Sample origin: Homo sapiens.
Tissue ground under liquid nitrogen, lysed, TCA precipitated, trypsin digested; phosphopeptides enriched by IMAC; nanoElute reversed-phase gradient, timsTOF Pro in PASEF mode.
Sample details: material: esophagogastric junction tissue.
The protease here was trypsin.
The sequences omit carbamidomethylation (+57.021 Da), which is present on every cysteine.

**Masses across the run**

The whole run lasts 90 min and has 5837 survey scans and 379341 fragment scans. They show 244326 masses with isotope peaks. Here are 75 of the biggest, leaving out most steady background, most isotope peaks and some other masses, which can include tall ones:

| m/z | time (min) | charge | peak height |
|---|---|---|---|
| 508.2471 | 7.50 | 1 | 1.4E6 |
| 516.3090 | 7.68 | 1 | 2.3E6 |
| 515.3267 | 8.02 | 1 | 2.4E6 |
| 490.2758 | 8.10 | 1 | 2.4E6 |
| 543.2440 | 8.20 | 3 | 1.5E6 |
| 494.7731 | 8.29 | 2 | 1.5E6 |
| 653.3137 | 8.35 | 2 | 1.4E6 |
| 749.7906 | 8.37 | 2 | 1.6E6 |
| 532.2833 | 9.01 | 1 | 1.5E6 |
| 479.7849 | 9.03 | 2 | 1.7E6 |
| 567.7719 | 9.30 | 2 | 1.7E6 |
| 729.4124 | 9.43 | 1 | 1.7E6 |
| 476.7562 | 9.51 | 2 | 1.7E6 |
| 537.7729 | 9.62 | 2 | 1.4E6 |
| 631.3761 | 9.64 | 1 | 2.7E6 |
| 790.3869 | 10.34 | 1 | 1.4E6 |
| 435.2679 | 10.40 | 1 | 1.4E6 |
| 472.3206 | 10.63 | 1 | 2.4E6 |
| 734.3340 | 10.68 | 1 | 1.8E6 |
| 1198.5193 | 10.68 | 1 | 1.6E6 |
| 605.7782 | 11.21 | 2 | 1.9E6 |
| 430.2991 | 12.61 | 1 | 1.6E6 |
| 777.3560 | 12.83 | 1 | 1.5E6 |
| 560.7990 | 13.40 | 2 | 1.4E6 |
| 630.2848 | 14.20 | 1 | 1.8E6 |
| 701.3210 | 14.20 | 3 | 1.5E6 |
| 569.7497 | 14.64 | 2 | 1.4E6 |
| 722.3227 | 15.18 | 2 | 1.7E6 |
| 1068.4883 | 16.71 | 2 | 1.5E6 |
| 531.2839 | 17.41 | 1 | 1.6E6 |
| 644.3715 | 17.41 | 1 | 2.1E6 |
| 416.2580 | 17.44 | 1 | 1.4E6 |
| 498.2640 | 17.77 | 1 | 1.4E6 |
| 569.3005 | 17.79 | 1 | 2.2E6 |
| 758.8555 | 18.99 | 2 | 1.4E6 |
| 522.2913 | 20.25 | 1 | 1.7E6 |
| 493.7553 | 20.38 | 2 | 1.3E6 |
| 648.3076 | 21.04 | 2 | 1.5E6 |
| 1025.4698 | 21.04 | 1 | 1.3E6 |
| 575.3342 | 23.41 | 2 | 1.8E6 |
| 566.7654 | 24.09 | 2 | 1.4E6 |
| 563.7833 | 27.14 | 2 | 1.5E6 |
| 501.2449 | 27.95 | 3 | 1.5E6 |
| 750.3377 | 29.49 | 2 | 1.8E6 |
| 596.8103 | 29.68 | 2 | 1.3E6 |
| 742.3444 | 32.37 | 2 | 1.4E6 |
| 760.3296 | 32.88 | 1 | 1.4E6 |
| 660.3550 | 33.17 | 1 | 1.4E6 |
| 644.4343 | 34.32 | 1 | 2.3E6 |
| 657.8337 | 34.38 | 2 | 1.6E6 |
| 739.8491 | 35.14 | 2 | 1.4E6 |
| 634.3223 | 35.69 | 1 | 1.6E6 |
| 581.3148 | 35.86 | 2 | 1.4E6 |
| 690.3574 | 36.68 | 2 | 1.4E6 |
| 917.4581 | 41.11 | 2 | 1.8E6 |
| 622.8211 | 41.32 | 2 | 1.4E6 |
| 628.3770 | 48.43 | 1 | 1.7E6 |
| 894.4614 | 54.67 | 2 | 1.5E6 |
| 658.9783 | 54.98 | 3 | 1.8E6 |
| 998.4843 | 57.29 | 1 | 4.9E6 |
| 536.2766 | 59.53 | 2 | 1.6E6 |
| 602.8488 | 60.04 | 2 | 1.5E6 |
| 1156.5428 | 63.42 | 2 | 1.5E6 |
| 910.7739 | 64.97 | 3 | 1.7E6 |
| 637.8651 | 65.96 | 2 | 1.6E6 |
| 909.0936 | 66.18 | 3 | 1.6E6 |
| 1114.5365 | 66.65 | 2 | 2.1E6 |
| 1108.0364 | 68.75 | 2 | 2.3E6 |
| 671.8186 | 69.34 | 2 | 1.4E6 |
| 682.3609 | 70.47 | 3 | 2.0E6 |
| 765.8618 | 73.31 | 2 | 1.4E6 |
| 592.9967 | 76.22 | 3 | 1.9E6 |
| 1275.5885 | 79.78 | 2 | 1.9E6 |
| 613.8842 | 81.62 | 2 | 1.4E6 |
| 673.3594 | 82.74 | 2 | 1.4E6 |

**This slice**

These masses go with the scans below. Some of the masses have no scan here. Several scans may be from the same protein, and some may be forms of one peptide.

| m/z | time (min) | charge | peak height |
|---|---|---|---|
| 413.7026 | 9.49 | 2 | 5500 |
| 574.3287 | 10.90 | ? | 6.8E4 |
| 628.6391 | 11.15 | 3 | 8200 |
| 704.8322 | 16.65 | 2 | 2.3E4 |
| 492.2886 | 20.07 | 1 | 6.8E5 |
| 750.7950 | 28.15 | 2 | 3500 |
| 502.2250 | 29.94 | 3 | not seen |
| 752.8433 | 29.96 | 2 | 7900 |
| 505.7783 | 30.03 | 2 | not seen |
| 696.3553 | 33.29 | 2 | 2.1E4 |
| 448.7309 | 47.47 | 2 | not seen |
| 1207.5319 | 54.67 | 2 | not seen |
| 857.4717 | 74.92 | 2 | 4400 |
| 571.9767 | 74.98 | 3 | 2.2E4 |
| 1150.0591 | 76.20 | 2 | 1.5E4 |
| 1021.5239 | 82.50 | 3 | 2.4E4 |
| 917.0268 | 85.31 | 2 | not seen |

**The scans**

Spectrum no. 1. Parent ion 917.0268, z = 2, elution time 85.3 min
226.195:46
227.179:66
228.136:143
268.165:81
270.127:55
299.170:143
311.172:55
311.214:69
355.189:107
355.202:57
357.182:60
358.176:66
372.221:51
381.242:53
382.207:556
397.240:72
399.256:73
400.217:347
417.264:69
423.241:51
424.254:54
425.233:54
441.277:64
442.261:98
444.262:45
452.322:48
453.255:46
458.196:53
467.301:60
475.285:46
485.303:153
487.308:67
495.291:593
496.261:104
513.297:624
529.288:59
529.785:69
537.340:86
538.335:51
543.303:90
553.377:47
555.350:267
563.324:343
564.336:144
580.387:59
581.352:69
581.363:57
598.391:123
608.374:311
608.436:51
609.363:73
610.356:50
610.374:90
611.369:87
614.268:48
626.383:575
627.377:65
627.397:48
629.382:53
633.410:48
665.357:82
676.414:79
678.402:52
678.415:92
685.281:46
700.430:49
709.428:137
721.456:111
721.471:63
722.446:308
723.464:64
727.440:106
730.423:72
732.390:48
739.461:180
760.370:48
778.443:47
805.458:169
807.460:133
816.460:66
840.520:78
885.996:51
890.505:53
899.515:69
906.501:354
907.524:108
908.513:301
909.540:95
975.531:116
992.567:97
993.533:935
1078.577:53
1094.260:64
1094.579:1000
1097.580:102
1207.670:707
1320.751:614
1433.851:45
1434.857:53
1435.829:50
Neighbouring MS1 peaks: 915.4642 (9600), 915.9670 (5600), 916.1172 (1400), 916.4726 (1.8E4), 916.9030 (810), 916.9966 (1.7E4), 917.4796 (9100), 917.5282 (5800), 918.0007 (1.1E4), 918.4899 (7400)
Peptide: ALNTILLTSTELFQLR (very high)
What each peak is: 299.170 = b3, 372.221 = a4, 382.207 = b4-H2O, 400.217 = b4, 442.261 = int(LNTI), 485.303 = a5, 495.291 = b5-H2O, 513.297 = b5, 563.324 = y4, 598.391 = a6, 608.374 = b6-H2O, 609.363 = b6-NH3, 626.383 = b6, 676.414 = y5, 721.456 = b7-H2O, 722.446 = b7-NH3, 739.461 = b7, 805.458 = y6, 816.460 = y14-NH3²⁺, 840.520 = b8, 906.501 = y7, 908.513 = precursor-NH3²⁺, 909.540 = b9-H2O, 975.531 = y8-H2O, 993.533 = y8, 1094.579 = y9, 1207.670 = y10, 1320.751 = y11, 1433.851 = y12, 1434.857 = y12 M+1

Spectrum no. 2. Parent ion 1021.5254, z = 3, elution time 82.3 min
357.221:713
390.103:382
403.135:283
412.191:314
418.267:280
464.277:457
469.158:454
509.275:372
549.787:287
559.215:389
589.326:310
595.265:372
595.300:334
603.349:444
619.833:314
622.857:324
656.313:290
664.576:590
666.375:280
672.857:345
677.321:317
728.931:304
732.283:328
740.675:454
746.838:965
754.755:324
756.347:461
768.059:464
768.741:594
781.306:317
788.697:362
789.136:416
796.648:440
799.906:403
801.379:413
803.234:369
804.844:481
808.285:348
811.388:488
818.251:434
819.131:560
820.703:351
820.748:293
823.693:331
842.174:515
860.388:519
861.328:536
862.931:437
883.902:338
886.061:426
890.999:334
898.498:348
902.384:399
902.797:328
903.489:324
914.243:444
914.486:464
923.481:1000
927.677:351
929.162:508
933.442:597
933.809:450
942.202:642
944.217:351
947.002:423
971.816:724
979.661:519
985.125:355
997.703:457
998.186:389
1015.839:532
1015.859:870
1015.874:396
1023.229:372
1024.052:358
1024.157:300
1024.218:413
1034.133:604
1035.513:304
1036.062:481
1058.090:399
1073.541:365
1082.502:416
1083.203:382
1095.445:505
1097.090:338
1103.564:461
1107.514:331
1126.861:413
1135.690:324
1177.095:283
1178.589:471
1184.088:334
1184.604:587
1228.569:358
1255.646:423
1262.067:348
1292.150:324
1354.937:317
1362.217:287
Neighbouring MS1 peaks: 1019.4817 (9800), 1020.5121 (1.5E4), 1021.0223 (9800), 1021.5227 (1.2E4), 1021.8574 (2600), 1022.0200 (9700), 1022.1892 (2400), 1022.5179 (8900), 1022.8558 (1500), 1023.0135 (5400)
Peptide: APVTLHLDGIVQVLNCHLSDTAIGMMTR (low); or VSTSWSPVGAAFNVKPQGSRLDLFGERR with an M+1 precursor (very low)
What each peak is, assuming the first: 464.277 = b5-H2O, 595.265 = y5, 622.857 = b12²⁺, 728.931 = b14²⁺, 746.838 = y13²⁺, 860.388 = y15²⁺, 1015.839 = precursor-NH3³⁺, 1082.502 = y10

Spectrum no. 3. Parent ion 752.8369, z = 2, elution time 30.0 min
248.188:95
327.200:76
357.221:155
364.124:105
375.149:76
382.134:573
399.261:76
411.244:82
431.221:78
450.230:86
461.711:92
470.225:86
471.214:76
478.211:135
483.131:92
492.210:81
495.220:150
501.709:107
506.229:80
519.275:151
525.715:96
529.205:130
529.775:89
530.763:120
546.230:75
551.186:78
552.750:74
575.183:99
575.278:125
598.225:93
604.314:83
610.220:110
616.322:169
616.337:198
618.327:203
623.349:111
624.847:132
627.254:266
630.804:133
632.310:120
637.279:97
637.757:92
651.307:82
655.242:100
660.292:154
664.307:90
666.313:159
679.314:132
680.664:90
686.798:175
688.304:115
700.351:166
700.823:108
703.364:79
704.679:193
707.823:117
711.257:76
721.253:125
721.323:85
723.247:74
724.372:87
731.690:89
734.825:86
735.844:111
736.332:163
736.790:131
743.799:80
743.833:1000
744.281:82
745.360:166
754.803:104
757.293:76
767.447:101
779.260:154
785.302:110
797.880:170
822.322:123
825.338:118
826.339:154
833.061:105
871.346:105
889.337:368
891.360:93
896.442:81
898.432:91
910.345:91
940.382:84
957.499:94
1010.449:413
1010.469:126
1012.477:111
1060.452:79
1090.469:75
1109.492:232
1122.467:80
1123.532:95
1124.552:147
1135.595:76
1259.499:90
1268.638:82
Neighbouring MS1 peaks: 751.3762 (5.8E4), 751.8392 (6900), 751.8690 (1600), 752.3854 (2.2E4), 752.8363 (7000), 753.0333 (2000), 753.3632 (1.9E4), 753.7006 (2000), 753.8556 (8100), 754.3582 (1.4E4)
Peptide: EDHLCFSPGSEVK (very high)
What each peak is: 364.124 = b3-H2O, 382.134 = b3, 470.225 = int(PGSEV), 495.220 = b4, 519.275 = y5, 616.337 = y6, 627.254 = a5, 630.804 = y11²⁺, 655.242 = b5, 679.314 = y12-H2O²⁺, 703.364 = y7, 743.833 = precursor-H2O²⁺, 871.346 = b7-H2O, 889.337 = b7, 1010.469 = y9, 1123.532 = y10, 1259.499 = b11

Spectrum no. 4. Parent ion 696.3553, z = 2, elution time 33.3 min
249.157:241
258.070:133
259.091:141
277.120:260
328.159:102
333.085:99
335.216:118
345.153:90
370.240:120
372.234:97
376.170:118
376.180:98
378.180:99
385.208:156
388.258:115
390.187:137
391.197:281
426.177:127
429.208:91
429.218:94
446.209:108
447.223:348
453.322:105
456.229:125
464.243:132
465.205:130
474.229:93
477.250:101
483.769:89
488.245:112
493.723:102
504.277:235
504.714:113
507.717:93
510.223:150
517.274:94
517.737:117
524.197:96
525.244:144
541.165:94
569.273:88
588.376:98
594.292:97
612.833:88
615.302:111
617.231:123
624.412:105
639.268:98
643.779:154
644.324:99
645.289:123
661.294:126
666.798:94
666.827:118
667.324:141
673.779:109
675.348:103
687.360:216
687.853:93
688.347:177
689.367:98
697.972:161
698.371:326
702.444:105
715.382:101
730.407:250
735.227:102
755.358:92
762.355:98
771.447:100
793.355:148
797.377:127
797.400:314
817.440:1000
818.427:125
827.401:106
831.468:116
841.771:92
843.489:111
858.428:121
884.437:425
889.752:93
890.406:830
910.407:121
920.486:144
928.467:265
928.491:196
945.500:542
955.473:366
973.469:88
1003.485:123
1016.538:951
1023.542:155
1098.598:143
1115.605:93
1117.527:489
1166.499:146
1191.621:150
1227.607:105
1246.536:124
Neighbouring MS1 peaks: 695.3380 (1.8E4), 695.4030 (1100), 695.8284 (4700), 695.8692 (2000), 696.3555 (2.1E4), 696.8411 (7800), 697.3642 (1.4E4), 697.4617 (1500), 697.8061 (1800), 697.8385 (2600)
Peptide: EFVAQNN(+0.98)TVQIK (moderate); or EFVAQN(+0.98)NTVQIK (very low)
What each peak is, assuming the first: 277.120 = b2, 388.258 = y3, 429.218 = b4-H2O, 447.223 = b4, 464.243 = y8-H2O²⁺, 588.376 = y5, 687.360 = precursor-H2O²⁺, 687.853 = precursor-NH3²⁺, 817.440 = y7, 928.467 = y8-NH3, 945.500 = y8, 1016.538 = y9, 1115.605 = y10, 1227.607 = b11-H2O

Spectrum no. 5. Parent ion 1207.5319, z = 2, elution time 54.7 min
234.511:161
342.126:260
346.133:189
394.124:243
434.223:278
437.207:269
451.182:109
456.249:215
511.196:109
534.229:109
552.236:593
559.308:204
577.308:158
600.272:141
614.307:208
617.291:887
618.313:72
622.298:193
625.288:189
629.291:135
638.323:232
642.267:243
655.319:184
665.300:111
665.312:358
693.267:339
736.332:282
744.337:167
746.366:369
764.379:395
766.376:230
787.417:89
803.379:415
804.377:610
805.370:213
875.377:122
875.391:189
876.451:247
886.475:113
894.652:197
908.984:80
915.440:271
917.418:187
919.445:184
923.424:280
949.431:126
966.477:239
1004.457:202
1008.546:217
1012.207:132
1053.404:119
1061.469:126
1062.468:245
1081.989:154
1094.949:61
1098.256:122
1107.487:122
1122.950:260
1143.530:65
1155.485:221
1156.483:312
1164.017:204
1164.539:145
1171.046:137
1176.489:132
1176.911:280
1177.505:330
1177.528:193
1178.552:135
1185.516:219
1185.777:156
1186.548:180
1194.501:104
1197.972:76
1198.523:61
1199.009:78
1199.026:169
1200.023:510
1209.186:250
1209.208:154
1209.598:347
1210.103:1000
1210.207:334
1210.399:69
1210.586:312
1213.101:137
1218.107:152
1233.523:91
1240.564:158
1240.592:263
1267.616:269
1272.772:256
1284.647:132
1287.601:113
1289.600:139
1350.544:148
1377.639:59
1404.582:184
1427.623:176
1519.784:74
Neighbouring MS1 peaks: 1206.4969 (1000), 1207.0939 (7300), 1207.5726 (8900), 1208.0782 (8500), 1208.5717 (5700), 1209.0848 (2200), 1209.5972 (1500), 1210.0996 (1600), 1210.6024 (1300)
Peptide: FSESTIVCNSLDGSNWGQEQR (very high)
What each peak is: 451.182 = b4, 534.229 = b5-H2O, 552.236 = b5, 600.272 = y5-NH3, 617.291 = y5, 665.312 = b6, 746.366 = b7-H2O, 764.379 = b7, 803.379 = y6, 875.377 = y15²⁺, 917.418 = y7, 923.424 = y16-NH3²⁺, 1004.457 = y8, 1061.469 = y9, 1081.989 = y19-NH3²⁺, 1107.487 = b10-H2O, 1176.489 = y10, 1198.523 = precursor-H2O²⁺, 1199.026 = precursor-NH3²⁺, 1289.600 = y11

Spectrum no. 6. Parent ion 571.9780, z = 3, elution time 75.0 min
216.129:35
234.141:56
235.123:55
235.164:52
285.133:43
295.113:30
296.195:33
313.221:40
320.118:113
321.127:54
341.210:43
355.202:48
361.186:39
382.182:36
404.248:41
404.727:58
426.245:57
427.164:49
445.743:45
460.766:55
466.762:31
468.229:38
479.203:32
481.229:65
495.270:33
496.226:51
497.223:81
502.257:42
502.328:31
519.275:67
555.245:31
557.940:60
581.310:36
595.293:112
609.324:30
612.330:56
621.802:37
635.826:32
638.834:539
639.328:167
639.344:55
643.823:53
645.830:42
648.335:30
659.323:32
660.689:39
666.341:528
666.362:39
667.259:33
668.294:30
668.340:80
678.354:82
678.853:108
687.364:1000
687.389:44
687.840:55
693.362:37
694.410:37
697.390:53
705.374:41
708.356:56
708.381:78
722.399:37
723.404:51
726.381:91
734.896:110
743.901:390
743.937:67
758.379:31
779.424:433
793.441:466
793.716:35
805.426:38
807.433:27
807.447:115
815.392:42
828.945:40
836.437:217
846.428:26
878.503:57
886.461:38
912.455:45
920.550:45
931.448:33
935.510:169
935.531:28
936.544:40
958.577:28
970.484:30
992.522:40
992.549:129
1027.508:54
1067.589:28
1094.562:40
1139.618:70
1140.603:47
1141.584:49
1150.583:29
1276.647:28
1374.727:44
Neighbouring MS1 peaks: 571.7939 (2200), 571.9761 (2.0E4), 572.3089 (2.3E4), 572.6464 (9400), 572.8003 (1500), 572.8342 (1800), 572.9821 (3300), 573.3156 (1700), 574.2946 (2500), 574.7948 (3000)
Peptide: GAVLPHFNVLFDGLSK (very high)
What each peak is: 234.141 = y2, 285.133 = int(HF), 313.221 = a4, 341.210 = b4, 361.186 = int(FNV), 382.182 = int(PHF), 404.248 = y4, 495.270 = int(LPHF), 496.226 = int(PHFN), 502.257 = y5-NH3, 519.275 = y5, 595.293 = int(PHFNV), 638.834 = y11²⁺, 648.335 = y6-H2O, 666.341 = y6, 678.354 = y12-H2O²⁺, 678.853 = y12-NH3²⁺, 687.364 = y12²⁺, 708.381 = int(PHFNVL), 722.399 = b7, 734.896 = y13-H2O²⁺, 743.901 = y13²⁺, 779.424 = y7, 793.441 = y14²⁺, 828.945 = y15²⁺, 836.437 = b8, 878.503 = y8, 935.510 = b9, 992.549 = y9, 1139.618 = y10, 1276.647 = y11

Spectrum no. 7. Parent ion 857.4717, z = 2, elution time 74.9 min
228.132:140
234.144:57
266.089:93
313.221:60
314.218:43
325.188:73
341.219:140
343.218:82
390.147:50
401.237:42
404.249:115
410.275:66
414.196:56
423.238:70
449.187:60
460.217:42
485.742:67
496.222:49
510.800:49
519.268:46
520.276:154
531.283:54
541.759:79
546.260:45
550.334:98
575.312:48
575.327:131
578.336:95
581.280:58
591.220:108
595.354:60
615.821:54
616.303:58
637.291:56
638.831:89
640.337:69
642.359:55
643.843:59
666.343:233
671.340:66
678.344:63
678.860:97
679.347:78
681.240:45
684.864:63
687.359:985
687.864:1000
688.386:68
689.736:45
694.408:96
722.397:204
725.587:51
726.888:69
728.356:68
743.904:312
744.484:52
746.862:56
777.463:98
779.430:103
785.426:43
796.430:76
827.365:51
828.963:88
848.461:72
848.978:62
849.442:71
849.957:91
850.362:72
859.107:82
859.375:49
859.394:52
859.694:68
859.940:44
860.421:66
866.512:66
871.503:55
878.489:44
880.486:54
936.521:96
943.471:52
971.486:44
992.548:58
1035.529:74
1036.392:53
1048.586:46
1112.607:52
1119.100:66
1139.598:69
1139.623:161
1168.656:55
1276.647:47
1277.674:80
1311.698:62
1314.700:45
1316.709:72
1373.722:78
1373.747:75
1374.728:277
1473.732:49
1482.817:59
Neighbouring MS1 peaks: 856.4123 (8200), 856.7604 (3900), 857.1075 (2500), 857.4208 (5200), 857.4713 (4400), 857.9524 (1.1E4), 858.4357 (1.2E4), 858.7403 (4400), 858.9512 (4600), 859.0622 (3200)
Same neutral mass as scan 6, in a different charge state and at about the same time. Recurring here: scan 6's y8, y9, y10, y11, y11²⁺, y12²⁺, y13²⁺ and y15²⁺.
Peptide: GAVLPHFNVLFDGLSK (very high)
What each peak is: 228.132 = b3, 234.144 = y2, 313.221 = a4, 341.219 = b4, 404.249 = y4, 519.268 = y5, 575.327 = b6, 638.831 = y11²⁺, 666.343 = y6, 678.860 = y12-NH3²⁺, 687.359 = y12²⁺, 687.864 = y12²⁺ M+1, 722.397 = b7, 743.904 = y13²⁺, 779.430 = y7, 828.963 = y15²⁺, 848.461 = precursor-H2O²⁺, 878.489 = y8, 992.548 = y9, 1048.586 = b10, 1139.598 = y10, 1276.647 = y11, 1373.722 = y12

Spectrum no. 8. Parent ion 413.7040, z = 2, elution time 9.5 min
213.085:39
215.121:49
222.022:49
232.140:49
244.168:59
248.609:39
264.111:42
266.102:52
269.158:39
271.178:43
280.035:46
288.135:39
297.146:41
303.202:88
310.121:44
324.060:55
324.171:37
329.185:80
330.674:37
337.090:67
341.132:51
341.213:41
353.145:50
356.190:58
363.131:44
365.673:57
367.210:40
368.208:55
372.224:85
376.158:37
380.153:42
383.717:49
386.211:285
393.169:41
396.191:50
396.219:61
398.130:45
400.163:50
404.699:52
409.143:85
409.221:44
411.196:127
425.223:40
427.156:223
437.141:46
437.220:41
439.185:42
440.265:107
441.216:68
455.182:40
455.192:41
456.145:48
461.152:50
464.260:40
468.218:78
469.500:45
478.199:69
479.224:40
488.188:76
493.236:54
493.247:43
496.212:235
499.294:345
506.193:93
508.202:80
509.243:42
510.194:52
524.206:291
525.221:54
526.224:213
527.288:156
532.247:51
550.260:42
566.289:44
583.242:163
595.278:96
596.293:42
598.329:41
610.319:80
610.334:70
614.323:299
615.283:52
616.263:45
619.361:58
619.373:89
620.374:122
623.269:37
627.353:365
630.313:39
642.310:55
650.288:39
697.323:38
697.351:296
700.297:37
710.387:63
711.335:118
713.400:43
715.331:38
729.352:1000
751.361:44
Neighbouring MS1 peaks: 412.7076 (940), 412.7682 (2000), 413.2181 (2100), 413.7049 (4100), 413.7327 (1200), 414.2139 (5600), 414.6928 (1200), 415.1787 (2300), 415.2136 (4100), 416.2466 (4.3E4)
Peptide: PDSSHVGK (high)
What each peak is: 213.085 = b2, 303.202 = y3, 404.699 = precursor-H2O²⁺, 411.196 = int(SSHV), 427.156 = int(DSSH), 440.265 = y4, 496.212 = a5, 506.193 = b5-H2O, 524.206 = b5, 527.288 = y5, 595.278 = a6, 614.323 = y6, 623.269 = b6, 711.335 = y7-H2O, 729.352 = y7

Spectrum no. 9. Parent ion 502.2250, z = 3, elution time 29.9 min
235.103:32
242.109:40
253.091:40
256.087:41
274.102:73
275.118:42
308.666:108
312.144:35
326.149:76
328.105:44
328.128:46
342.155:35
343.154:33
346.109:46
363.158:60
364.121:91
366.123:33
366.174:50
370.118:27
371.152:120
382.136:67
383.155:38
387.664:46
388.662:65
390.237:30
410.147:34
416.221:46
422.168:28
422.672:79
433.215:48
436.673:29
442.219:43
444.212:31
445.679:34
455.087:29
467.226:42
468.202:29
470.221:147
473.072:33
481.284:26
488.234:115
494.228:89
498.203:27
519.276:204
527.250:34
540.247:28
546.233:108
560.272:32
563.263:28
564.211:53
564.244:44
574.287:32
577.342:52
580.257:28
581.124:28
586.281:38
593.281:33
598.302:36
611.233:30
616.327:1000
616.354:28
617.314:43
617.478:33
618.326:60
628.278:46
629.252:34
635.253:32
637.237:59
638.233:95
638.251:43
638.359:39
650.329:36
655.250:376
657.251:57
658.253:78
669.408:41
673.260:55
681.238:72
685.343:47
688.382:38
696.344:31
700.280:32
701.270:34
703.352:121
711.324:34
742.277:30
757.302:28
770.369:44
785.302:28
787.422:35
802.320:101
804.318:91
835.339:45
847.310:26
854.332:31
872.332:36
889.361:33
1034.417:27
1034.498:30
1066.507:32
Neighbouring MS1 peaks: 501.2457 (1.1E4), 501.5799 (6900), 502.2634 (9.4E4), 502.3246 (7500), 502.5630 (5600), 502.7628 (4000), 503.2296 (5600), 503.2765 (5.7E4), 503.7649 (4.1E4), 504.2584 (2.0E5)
The same neutral mass as scan 3, in a different charge state and at about the same time. Recurring here: that scan's b3, b5, y5, y6 and y7.
Peptide: EDHLCFSPGSEVK (high)
What each peak is: 274.102 = int(GSE), 308.666 = y6²⁺, 328.128 = b5²⁺, 364.121 = b3-H2O, 366.174 = int(DHL), 382.136 = b3, 470.221 = int(PGSEV), 519.276 = y5, 616.327 = y6, 637.237 = b5-H2O, 655.250 = b5, 685.343 = y7-H2O, 703.352 = y7, 802.320 = b6, 889.361 = b7

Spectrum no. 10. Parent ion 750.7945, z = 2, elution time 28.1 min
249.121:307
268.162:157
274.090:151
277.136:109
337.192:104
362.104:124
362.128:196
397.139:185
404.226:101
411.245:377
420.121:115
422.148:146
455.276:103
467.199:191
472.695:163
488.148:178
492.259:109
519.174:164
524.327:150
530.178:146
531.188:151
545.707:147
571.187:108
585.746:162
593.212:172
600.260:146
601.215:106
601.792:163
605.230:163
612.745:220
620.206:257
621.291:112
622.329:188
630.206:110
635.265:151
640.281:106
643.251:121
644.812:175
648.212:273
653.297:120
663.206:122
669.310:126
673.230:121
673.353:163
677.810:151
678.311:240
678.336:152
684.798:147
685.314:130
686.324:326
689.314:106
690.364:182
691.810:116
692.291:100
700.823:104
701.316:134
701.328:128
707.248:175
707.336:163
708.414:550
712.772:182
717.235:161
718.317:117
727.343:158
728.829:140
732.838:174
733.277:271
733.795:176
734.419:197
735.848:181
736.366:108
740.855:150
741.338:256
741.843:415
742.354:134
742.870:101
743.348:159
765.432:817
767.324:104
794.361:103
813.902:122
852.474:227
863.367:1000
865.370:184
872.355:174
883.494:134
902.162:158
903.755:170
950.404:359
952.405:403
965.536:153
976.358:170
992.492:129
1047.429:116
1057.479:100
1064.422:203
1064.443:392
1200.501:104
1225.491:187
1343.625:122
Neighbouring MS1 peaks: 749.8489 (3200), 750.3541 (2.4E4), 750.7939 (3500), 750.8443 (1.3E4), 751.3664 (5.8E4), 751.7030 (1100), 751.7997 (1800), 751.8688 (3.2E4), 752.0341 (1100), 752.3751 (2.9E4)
Peptide: EFCNSPDCSAWK (high)
What each peak is: 249.121 = a2, 404.226 = y3, 467.199 = y8-NH3²⁺, 612.745 = y10²⁺, 620.206 = b5-H2O, 863.367 = y7, 950.404 = y8, 1047.429 = y9-NH3, 1064.443 = y9

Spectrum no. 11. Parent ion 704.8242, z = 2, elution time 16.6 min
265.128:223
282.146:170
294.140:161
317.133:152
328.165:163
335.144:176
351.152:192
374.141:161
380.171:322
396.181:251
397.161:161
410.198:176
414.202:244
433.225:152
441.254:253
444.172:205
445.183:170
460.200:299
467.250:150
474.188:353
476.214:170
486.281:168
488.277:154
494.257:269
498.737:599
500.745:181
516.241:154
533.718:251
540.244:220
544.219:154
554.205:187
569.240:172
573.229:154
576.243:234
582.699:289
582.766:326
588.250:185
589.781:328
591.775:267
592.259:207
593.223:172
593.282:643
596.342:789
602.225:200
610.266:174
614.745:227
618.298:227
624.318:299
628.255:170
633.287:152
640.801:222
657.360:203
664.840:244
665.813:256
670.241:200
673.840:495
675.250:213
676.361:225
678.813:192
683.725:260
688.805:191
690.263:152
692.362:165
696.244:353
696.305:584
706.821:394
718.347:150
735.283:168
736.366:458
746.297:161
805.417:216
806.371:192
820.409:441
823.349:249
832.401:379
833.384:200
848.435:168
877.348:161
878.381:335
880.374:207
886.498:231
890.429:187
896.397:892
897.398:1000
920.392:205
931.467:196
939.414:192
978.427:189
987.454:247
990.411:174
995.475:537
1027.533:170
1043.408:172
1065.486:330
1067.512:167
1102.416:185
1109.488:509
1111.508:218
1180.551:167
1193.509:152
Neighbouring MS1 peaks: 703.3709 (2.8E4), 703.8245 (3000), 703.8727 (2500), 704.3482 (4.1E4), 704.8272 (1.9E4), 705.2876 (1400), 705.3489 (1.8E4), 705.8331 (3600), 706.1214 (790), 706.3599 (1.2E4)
Peptide: EVANVCNQSLM(+15.99)K (very high)
What each peak is: 282.146 = b3-H2O, 396.181 = b4-H2O, 414.202 = b4, 445.183 = int(ANVC), 494.257 = y4, 696.305 = precursor-NH3²⁺, 718.347 = y6-H2O, 736.366 = y6, 832.401 = y7-CH4SO, 878.381 = y7-H2O, 896.397 = y7, 897.398 = b8-H2O, 931.467 = y8-CH4SO, 978.427 = y8-NH3, 995.475 = y8, 1109.488 = y9, 1180.551 = y10

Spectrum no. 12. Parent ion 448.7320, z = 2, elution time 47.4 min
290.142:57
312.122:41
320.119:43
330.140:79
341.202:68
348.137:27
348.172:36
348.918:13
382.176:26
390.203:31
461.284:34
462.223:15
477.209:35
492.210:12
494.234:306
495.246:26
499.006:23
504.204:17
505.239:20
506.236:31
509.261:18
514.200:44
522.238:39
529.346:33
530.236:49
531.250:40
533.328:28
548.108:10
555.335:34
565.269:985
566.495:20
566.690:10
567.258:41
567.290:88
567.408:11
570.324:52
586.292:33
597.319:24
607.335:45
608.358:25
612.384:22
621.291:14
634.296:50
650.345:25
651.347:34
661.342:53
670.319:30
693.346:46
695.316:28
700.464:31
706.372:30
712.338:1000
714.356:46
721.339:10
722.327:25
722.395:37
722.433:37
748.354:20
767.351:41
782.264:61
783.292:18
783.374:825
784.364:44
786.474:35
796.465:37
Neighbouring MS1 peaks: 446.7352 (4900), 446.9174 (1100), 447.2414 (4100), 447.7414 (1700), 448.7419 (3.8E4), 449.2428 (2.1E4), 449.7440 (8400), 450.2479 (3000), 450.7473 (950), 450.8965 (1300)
Peptide: LAFAFGDR (very high)
What each peak is: 290.142 = y2, 330.140 = y3-NH3, 477.209 = y4-NH3, 494.234 = y4, 565.269 = y5, 695.316 = y6-NH3, 712.338 = y6, 783.374 = y7

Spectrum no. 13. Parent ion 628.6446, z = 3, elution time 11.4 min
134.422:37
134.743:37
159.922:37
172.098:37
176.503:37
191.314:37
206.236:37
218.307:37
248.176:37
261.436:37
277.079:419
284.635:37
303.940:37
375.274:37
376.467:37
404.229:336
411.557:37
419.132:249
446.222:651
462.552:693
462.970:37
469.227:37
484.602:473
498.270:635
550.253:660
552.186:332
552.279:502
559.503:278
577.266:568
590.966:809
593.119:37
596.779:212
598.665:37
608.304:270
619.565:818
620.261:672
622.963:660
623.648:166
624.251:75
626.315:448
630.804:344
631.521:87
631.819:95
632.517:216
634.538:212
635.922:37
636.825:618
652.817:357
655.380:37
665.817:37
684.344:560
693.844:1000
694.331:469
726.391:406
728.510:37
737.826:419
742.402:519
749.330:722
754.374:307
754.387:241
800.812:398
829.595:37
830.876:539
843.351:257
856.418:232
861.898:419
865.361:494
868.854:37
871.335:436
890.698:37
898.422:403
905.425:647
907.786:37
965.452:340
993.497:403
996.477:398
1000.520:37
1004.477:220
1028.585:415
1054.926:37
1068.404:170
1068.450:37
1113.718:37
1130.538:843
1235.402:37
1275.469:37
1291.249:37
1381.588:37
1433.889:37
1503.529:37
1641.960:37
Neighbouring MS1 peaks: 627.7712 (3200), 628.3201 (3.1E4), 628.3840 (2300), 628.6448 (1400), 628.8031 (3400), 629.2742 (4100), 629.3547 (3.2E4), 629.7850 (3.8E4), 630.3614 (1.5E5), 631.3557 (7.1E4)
Peptide: GGGCTPRPPIHQQPPER (low)
What each peak is: 446.222 = y7²⁺, 498.270 = y4, 608.304 = y5-H2O, 622.963 = precursor-NH3³⁺, 626.315 = y5, 693.844 = b13²⁺, 726.391 = y12²⁺, 754.387 = y6, 993.497 = b10, 1130.538 = b11

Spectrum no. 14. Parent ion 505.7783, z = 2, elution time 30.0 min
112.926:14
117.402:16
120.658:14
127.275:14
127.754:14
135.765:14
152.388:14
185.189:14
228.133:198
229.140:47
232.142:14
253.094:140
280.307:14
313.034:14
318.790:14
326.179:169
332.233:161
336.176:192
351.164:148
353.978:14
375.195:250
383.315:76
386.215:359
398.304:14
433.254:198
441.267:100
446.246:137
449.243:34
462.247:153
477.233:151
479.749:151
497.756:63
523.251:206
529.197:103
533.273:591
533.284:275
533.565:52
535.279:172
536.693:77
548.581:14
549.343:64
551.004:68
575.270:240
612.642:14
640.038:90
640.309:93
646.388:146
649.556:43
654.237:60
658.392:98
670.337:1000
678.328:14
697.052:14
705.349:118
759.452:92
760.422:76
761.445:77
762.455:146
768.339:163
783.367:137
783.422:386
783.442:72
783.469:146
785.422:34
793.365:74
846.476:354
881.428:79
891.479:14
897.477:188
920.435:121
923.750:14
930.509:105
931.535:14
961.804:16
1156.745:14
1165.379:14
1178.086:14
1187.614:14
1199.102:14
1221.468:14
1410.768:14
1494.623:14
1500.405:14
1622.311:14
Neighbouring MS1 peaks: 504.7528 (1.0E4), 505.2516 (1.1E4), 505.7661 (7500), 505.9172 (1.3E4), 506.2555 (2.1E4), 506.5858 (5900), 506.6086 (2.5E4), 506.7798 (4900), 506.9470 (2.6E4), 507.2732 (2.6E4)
Peptide: LNLHFNPR (high)
What each peak is: 228.133 = b2, 386.215 = y3, 449.243 = y7²⁺, 533.284 = y4, 670.337 = y5, 783.422 = y6, 897.477 = y7

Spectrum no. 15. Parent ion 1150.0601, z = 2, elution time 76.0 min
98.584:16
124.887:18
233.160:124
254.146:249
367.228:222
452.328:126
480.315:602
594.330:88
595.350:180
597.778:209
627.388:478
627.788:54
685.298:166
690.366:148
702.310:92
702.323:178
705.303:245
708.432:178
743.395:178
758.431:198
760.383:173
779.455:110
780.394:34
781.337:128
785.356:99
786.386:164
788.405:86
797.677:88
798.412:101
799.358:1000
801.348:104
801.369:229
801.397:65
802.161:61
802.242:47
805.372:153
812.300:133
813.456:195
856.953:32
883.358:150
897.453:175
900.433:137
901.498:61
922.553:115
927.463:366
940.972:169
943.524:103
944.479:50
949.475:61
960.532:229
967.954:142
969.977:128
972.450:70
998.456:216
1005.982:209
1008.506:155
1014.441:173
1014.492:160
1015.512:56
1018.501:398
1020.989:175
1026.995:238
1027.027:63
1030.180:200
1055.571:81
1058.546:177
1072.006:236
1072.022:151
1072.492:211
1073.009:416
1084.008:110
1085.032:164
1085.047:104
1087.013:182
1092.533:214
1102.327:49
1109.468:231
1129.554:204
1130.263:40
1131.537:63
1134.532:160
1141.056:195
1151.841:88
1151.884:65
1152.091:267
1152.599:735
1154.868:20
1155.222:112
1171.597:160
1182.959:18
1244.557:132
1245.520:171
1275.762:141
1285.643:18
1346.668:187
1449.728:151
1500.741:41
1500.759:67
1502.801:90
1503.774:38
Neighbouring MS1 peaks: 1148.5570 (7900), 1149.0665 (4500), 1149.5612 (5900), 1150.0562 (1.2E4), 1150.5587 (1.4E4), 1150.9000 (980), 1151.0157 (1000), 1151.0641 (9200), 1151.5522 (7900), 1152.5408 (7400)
Peptide: GVPIIFADELDDSKPPPSSSMP (very high)
What each peak is: 254.146 = b3, 367.228 = b4, 480.315 = b5, 627.388 = b6, 702.310 = y7, 799.358 = y8, 801.348 = y15²⁺, 813.456 = b8, 927.463 = y9, 1014.492 = y10, 1018.501 = b20-NH3²⁺, 1026.995 = b20²⁺, 1055.571 = b10, 1072.022 = y20²⁺, 1084.008 = b21-NH3²⁺, 1092.533 = b21²⁺, 1141.056 = precursor-H2O²⁺, 1152.599 = b11-H2O, 1244.557 = y12, 1285.643 = b12, 1500.759 = b14

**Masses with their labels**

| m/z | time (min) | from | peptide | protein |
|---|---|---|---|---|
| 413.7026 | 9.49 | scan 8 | PDSSHVGK | DAG1 |
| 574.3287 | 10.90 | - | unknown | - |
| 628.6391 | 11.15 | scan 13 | GGGCTPRPPIHQQPPER (only a guess) | MFSD10, if the peptide is right |
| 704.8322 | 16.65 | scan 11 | EVANVCNQSLM(+15.99)K | VAC14 |
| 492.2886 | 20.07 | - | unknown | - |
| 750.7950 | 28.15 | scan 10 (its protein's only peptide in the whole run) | EFCNSPDCSAWK | NEMP1 (rests on one peptide) |
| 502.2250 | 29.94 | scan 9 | EDHLCFSPGSEVK | LGALS2 |
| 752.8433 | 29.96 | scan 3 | EDHLCFSPGSEVK | LGALS2 |
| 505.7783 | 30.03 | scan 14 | LNLHFNPR | LGALS2 |
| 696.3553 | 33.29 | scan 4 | EFVAQNN(+0.98)TVQIK (site uncertain) | VAC14 |
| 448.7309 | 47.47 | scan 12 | LAFAFGDR | DAG1 |
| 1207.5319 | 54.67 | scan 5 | FSESTIVCNSLDGSNWGQEQR | LGALS2 |
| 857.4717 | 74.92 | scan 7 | GAVLPHFNVLFDGLSK | VAC14 |
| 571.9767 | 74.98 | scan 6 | GAVLPHFNVLFDGLSK | VAC14 |
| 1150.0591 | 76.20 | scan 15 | GVPIIFADELDDSKPPPSSSMP | DAG1 |
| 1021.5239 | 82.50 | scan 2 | APVTLHLDGIVQVLNCHLSDTAIGMMTR (uncertain) | VAC14, if the peptide is right |
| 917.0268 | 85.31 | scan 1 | ALNTILLTSTELFQLR | VAC14 |

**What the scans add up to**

- Scans 1, 4, 6, 7 and 11: 4 peptides of Protein VAC14 homolog (VAC14, Q08AM6). These scans cover residues 39-50, 126-141, 319-330 and 588-603 of its 782 residues. Scan 2 may belong here too.
- Scans 3, 5, 9 and 14: 3 peptides of Galectin-2 (LGALS2, P05162). These scans cover residues 42-83 of its 132 residues.
- Scans 8, 12 and 15: 3 peptides of Dystroglycan 1 (DAG1, Q14118). These scans cover residues 565-572, 633-640 and 795-816 of its 895 residues.